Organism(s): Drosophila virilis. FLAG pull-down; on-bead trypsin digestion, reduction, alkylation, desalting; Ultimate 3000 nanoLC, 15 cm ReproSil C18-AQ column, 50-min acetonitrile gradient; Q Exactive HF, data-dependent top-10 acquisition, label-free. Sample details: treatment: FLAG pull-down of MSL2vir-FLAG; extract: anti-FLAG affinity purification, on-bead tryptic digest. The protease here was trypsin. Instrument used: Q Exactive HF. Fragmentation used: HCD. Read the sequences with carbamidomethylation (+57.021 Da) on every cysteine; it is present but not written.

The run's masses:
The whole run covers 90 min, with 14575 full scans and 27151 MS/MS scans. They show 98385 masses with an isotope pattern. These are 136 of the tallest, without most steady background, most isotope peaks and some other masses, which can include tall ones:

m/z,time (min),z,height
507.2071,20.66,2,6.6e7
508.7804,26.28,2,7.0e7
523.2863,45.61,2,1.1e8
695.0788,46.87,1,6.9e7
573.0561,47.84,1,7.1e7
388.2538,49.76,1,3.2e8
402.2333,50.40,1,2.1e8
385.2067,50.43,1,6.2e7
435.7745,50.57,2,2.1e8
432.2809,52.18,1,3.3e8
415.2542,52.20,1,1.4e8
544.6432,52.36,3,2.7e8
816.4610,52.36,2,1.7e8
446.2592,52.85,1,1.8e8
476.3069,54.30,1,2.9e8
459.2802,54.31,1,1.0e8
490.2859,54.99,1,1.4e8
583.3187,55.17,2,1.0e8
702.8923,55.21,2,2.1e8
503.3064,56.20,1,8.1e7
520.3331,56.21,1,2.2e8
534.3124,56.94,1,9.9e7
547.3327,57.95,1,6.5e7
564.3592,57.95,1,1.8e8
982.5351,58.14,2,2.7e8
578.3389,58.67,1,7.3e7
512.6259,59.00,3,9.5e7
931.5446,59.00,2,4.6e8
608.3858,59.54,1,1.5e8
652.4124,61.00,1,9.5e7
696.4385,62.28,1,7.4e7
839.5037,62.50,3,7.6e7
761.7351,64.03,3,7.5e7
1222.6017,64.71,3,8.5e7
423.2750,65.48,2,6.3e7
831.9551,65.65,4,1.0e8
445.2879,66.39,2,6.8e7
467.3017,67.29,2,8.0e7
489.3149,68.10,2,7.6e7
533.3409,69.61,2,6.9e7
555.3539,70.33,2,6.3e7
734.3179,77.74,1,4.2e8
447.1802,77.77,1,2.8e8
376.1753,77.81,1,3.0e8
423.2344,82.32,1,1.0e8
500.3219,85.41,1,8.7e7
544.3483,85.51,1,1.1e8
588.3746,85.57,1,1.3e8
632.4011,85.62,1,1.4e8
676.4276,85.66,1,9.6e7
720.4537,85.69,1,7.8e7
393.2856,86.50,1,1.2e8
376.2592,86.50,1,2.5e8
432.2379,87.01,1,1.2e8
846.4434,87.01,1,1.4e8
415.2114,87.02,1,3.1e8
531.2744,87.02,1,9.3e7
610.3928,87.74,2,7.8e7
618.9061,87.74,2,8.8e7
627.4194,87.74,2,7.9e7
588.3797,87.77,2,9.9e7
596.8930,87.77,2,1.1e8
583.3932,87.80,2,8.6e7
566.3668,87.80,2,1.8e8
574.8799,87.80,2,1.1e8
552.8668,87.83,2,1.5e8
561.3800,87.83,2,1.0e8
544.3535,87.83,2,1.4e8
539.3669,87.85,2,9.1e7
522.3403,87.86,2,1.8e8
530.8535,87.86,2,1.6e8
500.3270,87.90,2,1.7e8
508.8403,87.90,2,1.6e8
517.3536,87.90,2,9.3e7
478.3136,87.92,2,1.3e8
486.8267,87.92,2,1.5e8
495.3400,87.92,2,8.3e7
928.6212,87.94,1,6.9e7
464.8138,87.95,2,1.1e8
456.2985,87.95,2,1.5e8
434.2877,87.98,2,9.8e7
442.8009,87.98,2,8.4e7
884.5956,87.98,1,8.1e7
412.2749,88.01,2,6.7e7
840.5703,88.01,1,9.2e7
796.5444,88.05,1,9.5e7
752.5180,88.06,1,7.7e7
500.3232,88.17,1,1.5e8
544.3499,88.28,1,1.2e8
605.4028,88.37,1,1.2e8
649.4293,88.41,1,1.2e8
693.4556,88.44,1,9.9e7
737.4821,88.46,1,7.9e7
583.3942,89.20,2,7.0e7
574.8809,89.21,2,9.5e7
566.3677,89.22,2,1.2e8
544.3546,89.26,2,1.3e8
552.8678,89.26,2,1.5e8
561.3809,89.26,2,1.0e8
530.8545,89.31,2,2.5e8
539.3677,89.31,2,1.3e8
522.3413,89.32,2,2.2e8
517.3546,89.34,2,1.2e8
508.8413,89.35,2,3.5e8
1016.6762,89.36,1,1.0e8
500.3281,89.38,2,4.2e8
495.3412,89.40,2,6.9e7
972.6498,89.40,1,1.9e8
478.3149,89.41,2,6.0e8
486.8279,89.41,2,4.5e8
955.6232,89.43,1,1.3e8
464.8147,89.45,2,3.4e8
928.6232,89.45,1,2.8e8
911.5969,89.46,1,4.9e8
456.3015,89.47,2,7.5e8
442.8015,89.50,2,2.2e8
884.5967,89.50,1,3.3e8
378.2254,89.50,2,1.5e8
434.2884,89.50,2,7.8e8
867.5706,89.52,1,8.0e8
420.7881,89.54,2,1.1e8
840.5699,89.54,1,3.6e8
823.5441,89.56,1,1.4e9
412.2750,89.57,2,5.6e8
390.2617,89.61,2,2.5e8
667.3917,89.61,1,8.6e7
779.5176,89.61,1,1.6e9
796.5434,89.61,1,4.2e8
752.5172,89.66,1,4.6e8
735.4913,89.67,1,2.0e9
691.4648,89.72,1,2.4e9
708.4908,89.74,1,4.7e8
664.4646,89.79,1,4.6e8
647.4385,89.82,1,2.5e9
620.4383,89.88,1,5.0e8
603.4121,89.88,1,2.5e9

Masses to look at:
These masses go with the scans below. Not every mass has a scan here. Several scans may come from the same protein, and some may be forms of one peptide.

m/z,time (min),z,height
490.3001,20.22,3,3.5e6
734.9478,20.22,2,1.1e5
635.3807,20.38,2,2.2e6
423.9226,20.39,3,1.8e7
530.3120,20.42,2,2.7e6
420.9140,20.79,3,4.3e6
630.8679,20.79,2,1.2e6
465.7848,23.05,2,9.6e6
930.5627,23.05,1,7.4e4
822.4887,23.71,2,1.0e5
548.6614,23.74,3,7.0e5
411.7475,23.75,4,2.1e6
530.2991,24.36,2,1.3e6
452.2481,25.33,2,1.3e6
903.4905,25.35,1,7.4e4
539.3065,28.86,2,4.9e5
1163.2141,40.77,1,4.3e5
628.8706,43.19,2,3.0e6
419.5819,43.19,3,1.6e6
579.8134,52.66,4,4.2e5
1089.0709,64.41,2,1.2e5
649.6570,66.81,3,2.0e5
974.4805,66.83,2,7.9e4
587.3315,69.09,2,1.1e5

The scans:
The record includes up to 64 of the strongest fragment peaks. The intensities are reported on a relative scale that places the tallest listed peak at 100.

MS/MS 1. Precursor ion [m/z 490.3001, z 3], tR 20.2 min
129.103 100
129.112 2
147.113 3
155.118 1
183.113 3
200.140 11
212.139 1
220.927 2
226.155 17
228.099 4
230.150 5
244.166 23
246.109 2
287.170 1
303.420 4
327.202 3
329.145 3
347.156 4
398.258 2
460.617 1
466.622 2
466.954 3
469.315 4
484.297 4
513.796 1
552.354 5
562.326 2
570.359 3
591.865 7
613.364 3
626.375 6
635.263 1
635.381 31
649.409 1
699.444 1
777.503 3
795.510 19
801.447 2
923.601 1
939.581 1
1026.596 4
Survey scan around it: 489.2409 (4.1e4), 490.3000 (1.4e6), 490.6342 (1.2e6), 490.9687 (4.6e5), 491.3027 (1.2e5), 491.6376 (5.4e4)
What each peak is: 147.11 y_1, 244.17 y_2, 469.32 y_4, 570.36 y_5, 795.51 y_7, 398.26 y_7^2, 923.60 y_8, 591.87 y_11^2, 635.38 y_12^2, 466.62 y_13^3, 200.14 b_2, 287.17 b_3, 613.36 b_12^2, 129.10 y_1-18, 226.16 y_2-18, 552.35 y_5-18, 777.50 y_7-18, 626.38 y_12-18^2, 183.11 b_2-17, 484.30 precursor-18^3, 212.14 internal-TK-18, 228.10 internal-SSA-18, 230.15 internal-TK, 246.11 internal-SSA, 327.20 internal-TKP, 347.16 internal-SSAT, 466.95 y_13^3 13C
Candidate: AKSSATKPKTPKPK, secure, 99%
Source protein: Histone H1.3 (His1.3, Q94972) (or a close relative)

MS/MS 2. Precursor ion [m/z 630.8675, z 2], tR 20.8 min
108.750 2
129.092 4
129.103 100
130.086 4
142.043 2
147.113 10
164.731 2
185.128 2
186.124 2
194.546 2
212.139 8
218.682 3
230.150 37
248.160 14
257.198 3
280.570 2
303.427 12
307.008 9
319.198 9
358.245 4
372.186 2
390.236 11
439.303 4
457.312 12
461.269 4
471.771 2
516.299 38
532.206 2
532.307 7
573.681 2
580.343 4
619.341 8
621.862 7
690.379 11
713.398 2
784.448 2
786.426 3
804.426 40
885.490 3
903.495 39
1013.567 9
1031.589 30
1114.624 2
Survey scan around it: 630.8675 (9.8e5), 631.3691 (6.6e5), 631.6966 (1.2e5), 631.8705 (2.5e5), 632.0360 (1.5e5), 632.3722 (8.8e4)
What each peak is: 147.11 y_1, 248.16 y_2, 319.20 y_3, 390.24 y_4, 461.27 y_5, 532.31 y_6, 619.34 y_7, 690.38 y_8, 804.43 y_9, 903.50 y_10, 1031.59 y_11, 516.30 y_11^2, 580.34 y_12^2, 230.15 b_2, 358.25 b_3, 457.31 b_4, 471.77 b_10^2, 1013.57 b_11, 1114.62 b_12, 129.10 y_1-18, 130.09 y_1-17, 885.49 y_10-18, 212.14 b_2-18, 439.30 b_4-18, 621.86 precursor-18^2, 257.20 internal-KK, 372.19 internal-VNAS
Candidate: TKKVNASAAAATK, secure, 99%
Source protein: Histone H1.3 (His1.3, Q94972)

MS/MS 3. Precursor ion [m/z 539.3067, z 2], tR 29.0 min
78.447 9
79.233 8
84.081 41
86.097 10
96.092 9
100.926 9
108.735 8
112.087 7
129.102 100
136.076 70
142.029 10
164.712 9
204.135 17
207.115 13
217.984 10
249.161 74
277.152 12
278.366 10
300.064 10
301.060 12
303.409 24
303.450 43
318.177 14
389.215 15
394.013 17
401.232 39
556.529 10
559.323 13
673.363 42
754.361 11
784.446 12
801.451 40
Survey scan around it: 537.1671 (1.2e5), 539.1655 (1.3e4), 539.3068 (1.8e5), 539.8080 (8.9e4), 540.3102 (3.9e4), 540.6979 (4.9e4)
What each peak is: 204.14 y_2, 318.18 y_3, 389.22 y_4, 559.32 y_6, 673.36 y_7, 801.45 y_8, 401.23 y_8^2, 277.15 b_2, 129.10 y_1-18, 249.16 a_2, 84.08 imm(K-17), 86.10 imm(L/I), 136.08 imm(Y)
Candidate: YLKNAVANGK, secure, 99%
Source protein: Histone H1.3 (His1.3, Q94972) (or a close relative)

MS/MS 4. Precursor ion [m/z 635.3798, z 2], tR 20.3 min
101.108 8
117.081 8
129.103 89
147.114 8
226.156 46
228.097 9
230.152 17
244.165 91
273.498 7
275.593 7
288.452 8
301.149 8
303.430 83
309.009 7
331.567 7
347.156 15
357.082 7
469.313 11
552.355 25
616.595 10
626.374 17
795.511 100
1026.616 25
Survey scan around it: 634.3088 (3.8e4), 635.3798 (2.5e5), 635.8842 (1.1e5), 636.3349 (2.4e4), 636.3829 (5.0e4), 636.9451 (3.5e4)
Compared with scan 1, this peptide measures about 199.13 Da lighter. Recurring here: scan 1's y_1, y_2, y_4 and y_7.
What each peak is: 147.11 y_1, 244.17 y_2, 469.31 y_4, 795.51 y_7, 347.16 b_4, 129.10 y_1-18, 226.16 y_2-18, 552.36 y_5-18, 228.10 b_3-18, 626.37 precursor-18^2, 230.15 internal-TK, 101.11 imm(K)
Candidate: SSATKPKTPKPK, probable, 90%
Source protein: Histone H1.3 (His1.3, Q94972) (or a close relative)

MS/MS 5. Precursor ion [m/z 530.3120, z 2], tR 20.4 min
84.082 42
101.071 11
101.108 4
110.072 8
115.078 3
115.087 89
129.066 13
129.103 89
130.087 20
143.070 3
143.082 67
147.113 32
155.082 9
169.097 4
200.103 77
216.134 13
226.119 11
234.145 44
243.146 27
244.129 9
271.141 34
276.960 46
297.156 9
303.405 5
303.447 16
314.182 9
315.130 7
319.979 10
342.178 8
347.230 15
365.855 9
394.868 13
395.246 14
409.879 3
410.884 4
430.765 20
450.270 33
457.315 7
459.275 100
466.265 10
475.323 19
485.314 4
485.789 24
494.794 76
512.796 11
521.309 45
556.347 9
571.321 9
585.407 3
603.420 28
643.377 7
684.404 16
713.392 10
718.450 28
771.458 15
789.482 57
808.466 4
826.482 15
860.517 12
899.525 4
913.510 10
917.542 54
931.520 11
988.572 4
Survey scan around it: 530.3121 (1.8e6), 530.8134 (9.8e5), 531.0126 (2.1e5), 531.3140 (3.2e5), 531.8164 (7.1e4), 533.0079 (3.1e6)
What each peak is: 147.11 y_1, 234.15 y_2, 347.23 y_3, 475.32 y_4, 603.42 y_5, 718.45 y_6, 789.48 y_7, 395.25 y_7^2, 860.52 y_8, 430.77 y_8^2, 917.54 y_9, 459.28 y_9^2, 988.57 y_10, 494.79 y_10^2, 143.08 b_2, 200.10 b_3, 271.14 b_4, 342.18 b_5, 713.39 b_8, 826.48 b_9, 913.51 b_10, 129.10 y_1-18, 130.09 y_1-17, 216.13 y_2-18, 457.32 y_4-18, 585.41 y_5-18, 899.53 y_9-18, 450.27 y_9-18^2, 485.79 y_10-18^2, 808.47 b_9-18, 115.09 a_2, 243.15 a_4, 314.18 a_5, 521.31 precursor-18^2, 101.07 internal-AG-28, 129.07 internal-AG, 244.13 internal-DK, 315.13 internal-GAAD, 84.08 imm(K-17), 101.11 imm(K)
Candidate: AAGAADKKLSK, secure, 99%
Source protein: Histone H1.3 (His1.3, Q94972) (or a close relative)

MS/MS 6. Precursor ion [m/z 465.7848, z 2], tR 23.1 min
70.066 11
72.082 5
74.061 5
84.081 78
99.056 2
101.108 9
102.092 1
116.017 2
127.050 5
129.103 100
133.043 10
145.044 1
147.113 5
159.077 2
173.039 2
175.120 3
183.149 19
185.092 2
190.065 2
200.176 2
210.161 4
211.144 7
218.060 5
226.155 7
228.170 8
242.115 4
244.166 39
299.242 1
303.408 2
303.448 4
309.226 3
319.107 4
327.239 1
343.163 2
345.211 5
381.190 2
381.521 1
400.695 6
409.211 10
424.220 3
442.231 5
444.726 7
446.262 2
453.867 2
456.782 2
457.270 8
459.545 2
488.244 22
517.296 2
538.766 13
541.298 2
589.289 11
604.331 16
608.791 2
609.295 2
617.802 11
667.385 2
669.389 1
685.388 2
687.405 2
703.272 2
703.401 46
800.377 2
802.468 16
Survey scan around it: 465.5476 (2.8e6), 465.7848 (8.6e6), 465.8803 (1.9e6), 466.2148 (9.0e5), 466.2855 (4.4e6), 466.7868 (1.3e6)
What each peak is: 147.11 y_1, 244.17 y_2, 345.21 y_3, 446.26 y_4, 517.30 y_5, 604.33 y_6, 703.40 y_7, 802.47 y_8, 228.17 b_2, 327.24 b_3, 687.41 b_7, 129.10 y_1-18, 226.16 y_2-18, 685.39 y_7-18, 210.16 b_2-18, 211.14 b_2-17, 309.23 b_3-18, 669.39 b_7-18, 101.11 a_1, 200.18 a_2, 299.24 a_3, 456.78 precursor-18^2, 457.27 precursor-17^2, 70.07 imm(P), 72.08 imm(V), 74.06 imm(T), 84.08 imm(K-17)
Candidate: KVVSATTPK, secure, 99%
Source protein: Histone H1.3 (His1.3, Q94972) (or a close relative)

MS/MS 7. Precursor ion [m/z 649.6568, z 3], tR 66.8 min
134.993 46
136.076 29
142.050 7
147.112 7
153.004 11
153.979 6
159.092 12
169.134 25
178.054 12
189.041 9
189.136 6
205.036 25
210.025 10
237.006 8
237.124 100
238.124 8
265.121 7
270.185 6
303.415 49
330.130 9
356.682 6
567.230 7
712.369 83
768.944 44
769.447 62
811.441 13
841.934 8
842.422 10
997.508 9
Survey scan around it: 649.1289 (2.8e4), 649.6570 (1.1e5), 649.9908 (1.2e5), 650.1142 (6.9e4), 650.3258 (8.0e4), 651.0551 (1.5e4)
What each peak is: 147.11 y_1, 712.37 y_6, 356.68 y_6^2, 811.44 y_7, 997.51 y_8, 841.93 y_14^2, 265.12 b_2, 237.12 a_2, 330.13 internal-DDV, 136.08 imm(Y), 159.09 imm(W)
Candidate: TYDDVLDKWVPTYGFK, probable, 90%
Source protein: Ribosome biogenesis regulatory protein (Dvir\GJ12069, B4LH49)

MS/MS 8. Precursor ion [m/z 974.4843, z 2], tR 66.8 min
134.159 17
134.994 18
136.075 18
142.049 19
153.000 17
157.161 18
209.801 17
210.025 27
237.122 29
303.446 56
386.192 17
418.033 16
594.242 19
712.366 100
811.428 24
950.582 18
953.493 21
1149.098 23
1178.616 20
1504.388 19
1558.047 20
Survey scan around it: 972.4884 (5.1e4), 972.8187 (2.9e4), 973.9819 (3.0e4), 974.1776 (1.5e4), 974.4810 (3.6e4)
What each peak is: 712.37 y_6, 811.43 y_7, 594.24 b_5, 237.12 a_2, 136.08 imm(Y)
Candidate: TYDDVLDKWVPTYGFK via the M+1 peak, uncertain, 60%
Source protein: Ribosome biogenesis regulatory protein (Dvir\GJ12069, B4LH49), if the peptide is right

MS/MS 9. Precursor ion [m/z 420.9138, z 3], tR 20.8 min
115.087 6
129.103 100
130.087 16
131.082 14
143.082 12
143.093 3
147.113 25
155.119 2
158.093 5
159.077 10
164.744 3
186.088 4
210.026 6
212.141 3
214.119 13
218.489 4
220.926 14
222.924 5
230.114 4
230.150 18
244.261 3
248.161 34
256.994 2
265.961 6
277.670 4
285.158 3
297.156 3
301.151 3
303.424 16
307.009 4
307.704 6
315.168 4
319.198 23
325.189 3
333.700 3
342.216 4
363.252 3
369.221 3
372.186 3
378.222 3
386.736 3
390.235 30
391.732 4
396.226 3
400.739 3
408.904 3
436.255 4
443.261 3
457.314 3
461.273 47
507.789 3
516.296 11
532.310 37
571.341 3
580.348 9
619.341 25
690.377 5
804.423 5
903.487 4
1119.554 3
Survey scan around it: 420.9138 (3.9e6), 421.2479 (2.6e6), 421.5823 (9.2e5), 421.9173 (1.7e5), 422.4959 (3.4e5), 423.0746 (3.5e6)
The same neutral mass as scan 2, in a different charge state and at about the same time. Recurring here: scan 2's y_5, y_6, y_7, y_8, y_9, y_10, y_11^2 and y_12^2.
What each peak is: 147.11 y_1, 248.16 y_2, 319.20 y_3, 390.24 y_4, 461.27 y_5, 532.31 y_6, 619.34 y_7, 690.38 y_8, 804.42 y_9, 903.49 y_10, 516.30 y_11^2, 580.35 y_12^2, 230.15 b_2, 457.31 b_4, 400.74 b_8^2, 436.26 b_9^2, 129.10 y_1-18, 130.09 y_1-17, 443.26 y_5-18, 507.79 y_11-17^2, 571.34 y_12-18^2, 212.14 b_2-18, 277.67 b_5-17^2, 391.73 b_8-18^2, 115.09 internal-AA-28, 131.08 internal-AS-28, 143.08 internal-AA, 158.09 internal-NA-28, 159.08 internal-AS, 186.09 internal-NA, 214.12 internal-VN, 230.11 internal-ASA, 285.16 internal-VNA, 301.15 internal-ASAA, 315.17 internal-AAAT, 342.22 internal-KVN, 372.19 internal-VNAS
Candidate: TKKVNASAAAATK, secure, 99%
Source protein: Histone H1.3 (His1.3, Q94972)

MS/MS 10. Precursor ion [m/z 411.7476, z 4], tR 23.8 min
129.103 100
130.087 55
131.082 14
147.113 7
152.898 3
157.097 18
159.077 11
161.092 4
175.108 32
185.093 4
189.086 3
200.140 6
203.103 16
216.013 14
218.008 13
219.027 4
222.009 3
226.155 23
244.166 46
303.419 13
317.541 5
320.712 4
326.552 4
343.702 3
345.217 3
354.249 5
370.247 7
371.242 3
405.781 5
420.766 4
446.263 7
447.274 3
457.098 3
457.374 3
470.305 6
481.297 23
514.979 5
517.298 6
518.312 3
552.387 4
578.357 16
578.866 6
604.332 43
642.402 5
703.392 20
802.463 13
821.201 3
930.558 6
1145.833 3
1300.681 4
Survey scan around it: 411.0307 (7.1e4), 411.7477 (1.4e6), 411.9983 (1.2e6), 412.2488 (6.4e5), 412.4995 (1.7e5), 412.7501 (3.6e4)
Relative to scan 6, this peptide measures about 713.41 Da heavier. The peaks in common include that scan's y_1, y_2, y_3, y_4, y_5, y_6, y_7 and y_8.
What each peak is: 147.11 y_1, 244.17 y_2, 345.22 y_3, 446.26 y_4, 517.30 y_5, 604.33 y_6, 703.39 y_7, 802.46 y_8, 930.56 y_9, 578.36 y_11^2, 642.40 y_12^2, 481.30 y_14^3, 514.98 y_15^3, 203.10 b_2, 129.10 y_1-18, 130.09 y_1-17, 226.16 y_2-18, 185.09 b_2-18, 175.11 a_2, 131.08 internal-SA-28, 159.08 internal-SA, 161.09 internal-TS-28, 189.09 internal-TS, 200.14 internal-AK, 354.25 internal-KPK, 552.39 internal-PKKVV
Candidate: TTSAKPKKVVSATTPK, secure, 99%
Source protein: Histone H1.3 (His1.3, Q94972) (or a close relative)

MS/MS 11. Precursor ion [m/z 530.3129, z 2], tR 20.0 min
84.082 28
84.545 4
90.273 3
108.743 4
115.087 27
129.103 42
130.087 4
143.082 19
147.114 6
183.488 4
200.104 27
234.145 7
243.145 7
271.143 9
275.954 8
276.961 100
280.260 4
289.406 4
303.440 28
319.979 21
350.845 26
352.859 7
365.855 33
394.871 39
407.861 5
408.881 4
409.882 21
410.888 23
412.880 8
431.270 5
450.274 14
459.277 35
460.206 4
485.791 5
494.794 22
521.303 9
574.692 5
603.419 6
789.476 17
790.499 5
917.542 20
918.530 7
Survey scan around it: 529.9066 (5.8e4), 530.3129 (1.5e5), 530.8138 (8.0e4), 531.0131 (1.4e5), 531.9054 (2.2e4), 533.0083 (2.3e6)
The same precursor as scan 5 and at about the same time. Shared peaks include that scan's b_4, y_1, y_2, y_5, y_7, y_9, y_9^2 and y_10^2.
What each peak is: 147.11 y_1, 234.15 y_2, 603.42 y_5, 789.48 y_7, 917.54 y_9, 459.28 y_9^2, 494.79 y_10^2, 143.08 b_2, 200.10 b_3, 271.14 b_4, 129.10 y_1-18, 130.09 y_1-17, 450.27 y_9-18^2, 485.79 y_10-18^2, 115.09 a_2, 243.15 a_4, 521.30 precursor-18^2, 84.08 imm(K-17)
Candidate: AAGAADKKLSK, secure, 99%
Source protein: Histone H1.3 (His1.3, Q94972) (or a close relative)

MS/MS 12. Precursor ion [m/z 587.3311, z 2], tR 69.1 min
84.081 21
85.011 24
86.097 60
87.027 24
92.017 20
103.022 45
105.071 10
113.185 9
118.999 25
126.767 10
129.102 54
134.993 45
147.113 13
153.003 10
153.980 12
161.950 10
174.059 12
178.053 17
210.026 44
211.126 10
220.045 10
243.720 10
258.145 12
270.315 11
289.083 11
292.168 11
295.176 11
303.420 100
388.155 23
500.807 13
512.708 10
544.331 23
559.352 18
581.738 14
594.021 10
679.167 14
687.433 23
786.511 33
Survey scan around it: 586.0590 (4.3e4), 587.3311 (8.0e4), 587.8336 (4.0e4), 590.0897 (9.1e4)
What each peak is: 147.11 y_1, 559.35 y_5, 786.51 y_7, 500.81 y_9^2, 174.06 b_1, 289.08 b_2, 388.16 b_3, 129.10 y_1-18, 258.15 y_2-18, 84.08 imm(K-17), 86.10 imm(L/I)
Candidate: (+42.01)-MDVVKAVLEK, secure, 99%
Source protein: Ribosome biogenesis regulatory protein (Dvir\GJ12069, B4LH49)

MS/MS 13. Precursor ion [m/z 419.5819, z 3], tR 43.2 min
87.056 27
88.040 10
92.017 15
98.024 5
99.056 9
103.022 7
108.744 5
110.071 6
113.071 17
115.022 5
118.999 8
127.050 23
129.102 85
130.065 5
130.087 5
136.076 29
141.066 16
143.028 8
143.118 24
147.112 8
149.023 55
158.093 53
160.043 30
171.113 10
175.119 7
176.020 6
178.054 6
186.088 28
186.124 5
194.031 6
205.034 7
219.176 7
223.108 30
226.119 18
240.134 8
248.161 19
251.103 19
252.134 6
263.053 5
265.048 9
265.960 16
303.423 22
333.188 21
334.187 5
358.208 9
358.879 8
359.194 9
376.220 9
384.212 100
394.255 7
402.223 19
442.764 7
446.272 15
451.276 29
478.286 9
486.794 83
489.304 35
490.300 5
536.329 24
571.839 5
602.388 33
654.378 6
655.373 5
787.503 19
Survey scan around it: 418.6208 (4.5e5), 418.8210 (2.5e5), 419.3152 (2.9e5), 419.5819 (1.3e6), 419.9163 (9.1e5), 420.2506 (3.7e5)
What each peak is: 147.11 y_1, 248.16 y_2, 376.22 y_3, 489.30 y_4, 602.39 y_5, 787.50 y_7, 394.26 y_7^2, 451.28 y_8^2, 486.79 y_9^2, 536.33 y_10^2, 186.09 b_2, 129.10 y_1-18, 130.09 y_1-17, 358.21 y_3-18, 359.19 y_3-17, 442.76 y_8-17^2, 478.29 y_9-17^2, 87.06 a_1, 158.09 a_2
Candidate: NAVANGKLIQTK, secure, 99%
Source protein: Histone H1.3 (His1.3, Q94972) (or a close relative)

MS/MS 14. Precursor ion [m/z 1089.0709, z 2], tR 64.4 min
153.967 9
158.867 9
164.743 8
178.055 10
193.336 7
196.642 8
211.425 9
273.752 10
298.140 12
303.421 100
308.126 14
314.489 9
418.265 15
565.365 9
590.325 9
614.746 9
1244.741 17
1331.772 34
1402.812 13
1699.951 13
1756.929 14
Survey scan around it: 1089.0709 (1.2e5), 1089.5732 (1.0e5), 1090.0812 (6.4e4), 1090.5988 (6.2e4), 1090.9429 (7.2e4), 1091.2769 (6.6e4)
What each peak is: 1244.74 y_12, 1331.77 y_13, 1402.81 y_14, 1699.95 y_17, 308.13 b_3
Candidate: SGYLGPEAASSNQLLTAVTVAK, probable, 90%
Source protein: Ribosome biogenesis regulatory protein (Dvir\GJ12069, B4LH49)

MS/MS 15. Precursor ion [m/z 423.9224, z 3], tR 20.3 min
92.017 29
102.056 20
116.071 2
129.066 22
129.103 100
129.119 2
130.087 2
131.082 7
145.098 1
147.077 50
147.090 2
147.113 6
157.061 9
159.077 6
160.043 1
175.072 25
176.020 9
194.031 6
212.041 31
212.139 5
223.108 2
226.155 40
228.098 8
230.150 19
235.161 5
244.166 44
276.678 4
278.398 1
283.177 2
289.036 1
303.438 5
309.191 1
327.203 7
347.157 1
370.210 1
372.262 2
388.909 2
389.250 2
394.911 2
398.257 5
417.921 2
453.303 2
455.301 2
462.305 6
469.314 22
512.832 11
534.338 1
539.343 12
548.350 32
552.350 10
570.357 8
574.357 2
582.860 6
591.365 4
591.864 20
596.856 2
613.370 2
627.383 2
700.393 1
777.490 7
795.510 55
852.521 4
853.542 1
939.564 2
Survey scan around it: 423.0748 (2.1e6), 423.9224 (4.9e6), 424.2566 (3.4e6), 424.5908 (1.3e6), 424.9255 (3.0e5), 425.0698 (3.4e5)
Same neutral mass as scan 4, at another charge and at about the same time. The peaks in common include that scan's b_4, y_1, y_2, y_4 and y_7.
What each peak is: 147.11 y_1, 244.17 y_2, 372.26 y_3, 469.31 y_4, 235.16 y_4^2, 570.36 y_5, 795.51 y_7, 398.26 y_7^2, 462.31 y_8^2, 512.83 y_9^2, 548.35 y_10^2, 591.86 y_11^2, 394.91 y_11^3, 175.07 b_2, 347.16 b_4, 700.39 b_7, 129.10 y_1-18, 130.09 y_1-17, 226.16 y_2-18, 552.35 y_5-18, 276.68 y_5-18^2, 389.25 y_7-18^2, 453.30 y_8-18^2, 539.34 y_10-18^2, 582.86 y_11-18^2, 157.06 b_2-18, 228.10 b_3-18, 147.08 a_2, 417.92 precursor-18^3, 131.08 internal-SA-28, 159.08 internal-SA, 212.14 internal-TK-18, 230.15 internal-TK, 309.19 internal-TKP-18, 327.20 internal-TKP, 455.30 internal-TKPK
Candidate: SSATKPKTPKPK, secure, 99%
Source protein: Histone H1.3 (His1.3, Q94972) (or a close relative)

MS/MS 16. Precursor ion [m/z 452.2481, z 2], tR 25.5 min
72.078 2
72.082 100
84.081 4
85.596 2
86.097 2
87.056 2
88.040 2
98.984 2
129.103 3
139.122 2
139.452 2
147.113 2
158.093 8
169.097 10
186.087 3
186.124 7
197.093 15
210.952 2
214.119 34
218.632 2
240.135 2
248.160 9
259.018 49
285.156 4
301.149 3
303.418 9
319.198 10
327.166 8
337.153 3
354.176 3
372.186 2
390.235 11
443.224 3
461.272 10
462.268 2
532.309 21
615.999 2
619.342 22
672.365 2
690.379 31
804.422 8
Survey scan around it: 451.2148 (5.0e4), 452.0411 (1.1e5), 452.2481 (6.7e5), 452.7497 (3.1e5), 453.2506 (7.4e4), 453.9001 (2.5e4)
Relative to scan 9, the neutral mass is about 357.24 Da lighter. Recurring here: that scan's y_2, y_3, y_4, y_5, y_6, y_7, y_8 and y_9.
What each peak is: 147.11 y_1, 248.16 y_2, 319.20 y_3, 390.24 y_4, 461.27 y_5, 532.31 y_6, 619.34 y_7, 690.38 y_8, 804.42 y_9, 214.12 b_2, 285.16 b_3, 372.19 b_4, 443.22 b_5, 129.10 y_1-18, 672.37 y_8-18, 197.09 b_2-17, 354.18 b_4-18, 186.12 a_2, 158.09 internal-NA-28, 186.09 internal-NA, 301.15 internal-ASAA, 72.08 imm(V), 84.08 imm(K-17), 87.06 imm(N)
Candidate: VNASAAAATK, secure, 99%
Source protein: Histone H1.3 (His1.3, Q94972)

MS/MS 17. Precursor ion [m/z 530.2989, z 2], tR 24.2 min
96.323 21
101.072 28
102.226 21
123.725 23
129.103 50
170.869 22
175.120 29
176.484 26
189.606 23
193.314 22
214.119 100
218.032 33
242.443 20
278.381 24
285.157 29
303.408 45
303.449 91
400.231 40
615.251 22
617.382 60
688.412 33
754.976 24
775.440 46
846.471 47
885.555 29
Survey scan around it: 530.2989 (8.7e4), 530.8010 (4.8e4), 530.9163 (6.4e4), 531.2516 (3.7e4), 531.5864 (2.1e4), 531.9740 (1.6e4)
Relative to scan 16, the neutral mass is about 156.10 Da heavier. The peaks in common include scan 16's b_2 and b_3. Moved by the same mass: that scan's y_5 to 617.38 (y_6 here), y_6 to 688.41 (y_7 here), y_7 to 775.44 (y_8 here), y_8 to 846.47 (y_9 here).
What each peak is: 175.12 y_1, 617.38 y_6, 688.41 y_7, 775.44 y_8, 846.47 y_9, 214.12 b_2, 285.16 b_3
Candidate: VNASAAAATKR, secure, 99%
Source protein: Histone H1.3 (His1.3, Q94972)

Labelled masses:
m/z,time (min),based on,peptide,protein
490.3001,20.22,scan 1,AKSSATKPKTPKPK,His1.3 (or a close relative)
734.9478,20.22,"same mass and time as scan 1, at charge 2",AKSSATKPKTPKPK,His1.3 (or a close relative)
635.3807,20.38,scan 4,SSATKPKTPKPK,His1.3 (or a close relative)
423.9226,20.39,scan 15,SSATKPKTPKPK,His1.3 (or a close relative)
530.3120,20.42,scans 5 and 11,AAGAADKKLSK,His1.3 (or a close relative)
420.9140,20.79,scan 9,TKKVNASAAAATK,His1.3
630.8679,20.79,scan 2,TKKVNASAAAATK,His1.3
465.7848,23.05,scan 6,KVVSATTPK,His1.3 (or a close relative)
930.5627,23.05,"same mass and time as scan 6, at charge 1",KVVSATTPK,His1.3 (or a close relative)
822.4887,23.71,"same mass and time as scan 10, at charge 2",TTSAKPKKVVSATTPK,His1.3 (or a close relative)
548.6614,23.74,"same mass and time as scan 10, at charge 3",TTSAKPKKVVSATTPK,His1.3 (or a close relative)
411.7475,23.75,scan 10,TTSAKPKKVVSATTPK,His1.3 (or a close relative)
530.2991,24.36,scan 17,VNASAAAATKR,His1.3
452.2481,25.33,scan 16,VNASAAAATK,His1.3
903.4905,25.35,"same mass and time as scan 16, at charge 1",VNASAAAATK,His1.3
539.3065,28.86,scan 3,YLKNAVANGK,His1.3 (or a close relative)
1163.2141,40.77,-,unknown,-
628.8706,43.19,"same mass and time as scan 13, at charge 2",NAVANGKLIQTK,His1.3 (or a close relative)
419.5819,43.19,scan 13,NAVANGKLIQTK,His1.3 (or a close relative)
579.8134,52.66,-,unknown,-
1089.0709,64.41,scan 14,SGYLGPEAASSNQLLTAVTVAK,Ribosome biogenesis regulatory protein (B4LH49)
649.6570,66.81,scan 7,TYDDVLDKWVPTYGFK,Ribosome biogenesis regulatory protein (B4LH49)
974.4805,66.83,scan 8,TYDDVLDKWVPTYGFK via the M+1 peak (uncertain),"Ribosome biogenesis regulatory protein (B4LH49), if the peptide is right"
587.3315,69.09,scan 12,(+42.01)-MDVVKAVLEK,Ribosome biogenesis regulatory protein (B4LH49)

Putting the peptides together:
- Scans 1, 2, 3, 4, 5, 6, 9, 10, 11, 13, 15, 16 and 17: 10 peptides of Histone H1.3 (His1.3, Q94972). These scans cover residues 92-106, 135-148, 158-168 and 204-233 of its 250 residues. 7 of the peptides could also come from a close relative.
- Scans 7, 12 and 14: 3 peptides of Ribosome biogenesis regulatory protein (Dvir\GJ12069, B4LH49). These scans cover residues 1-10, 128-143 and 201-222 of its 347 residues. Scan 8 may belong here too.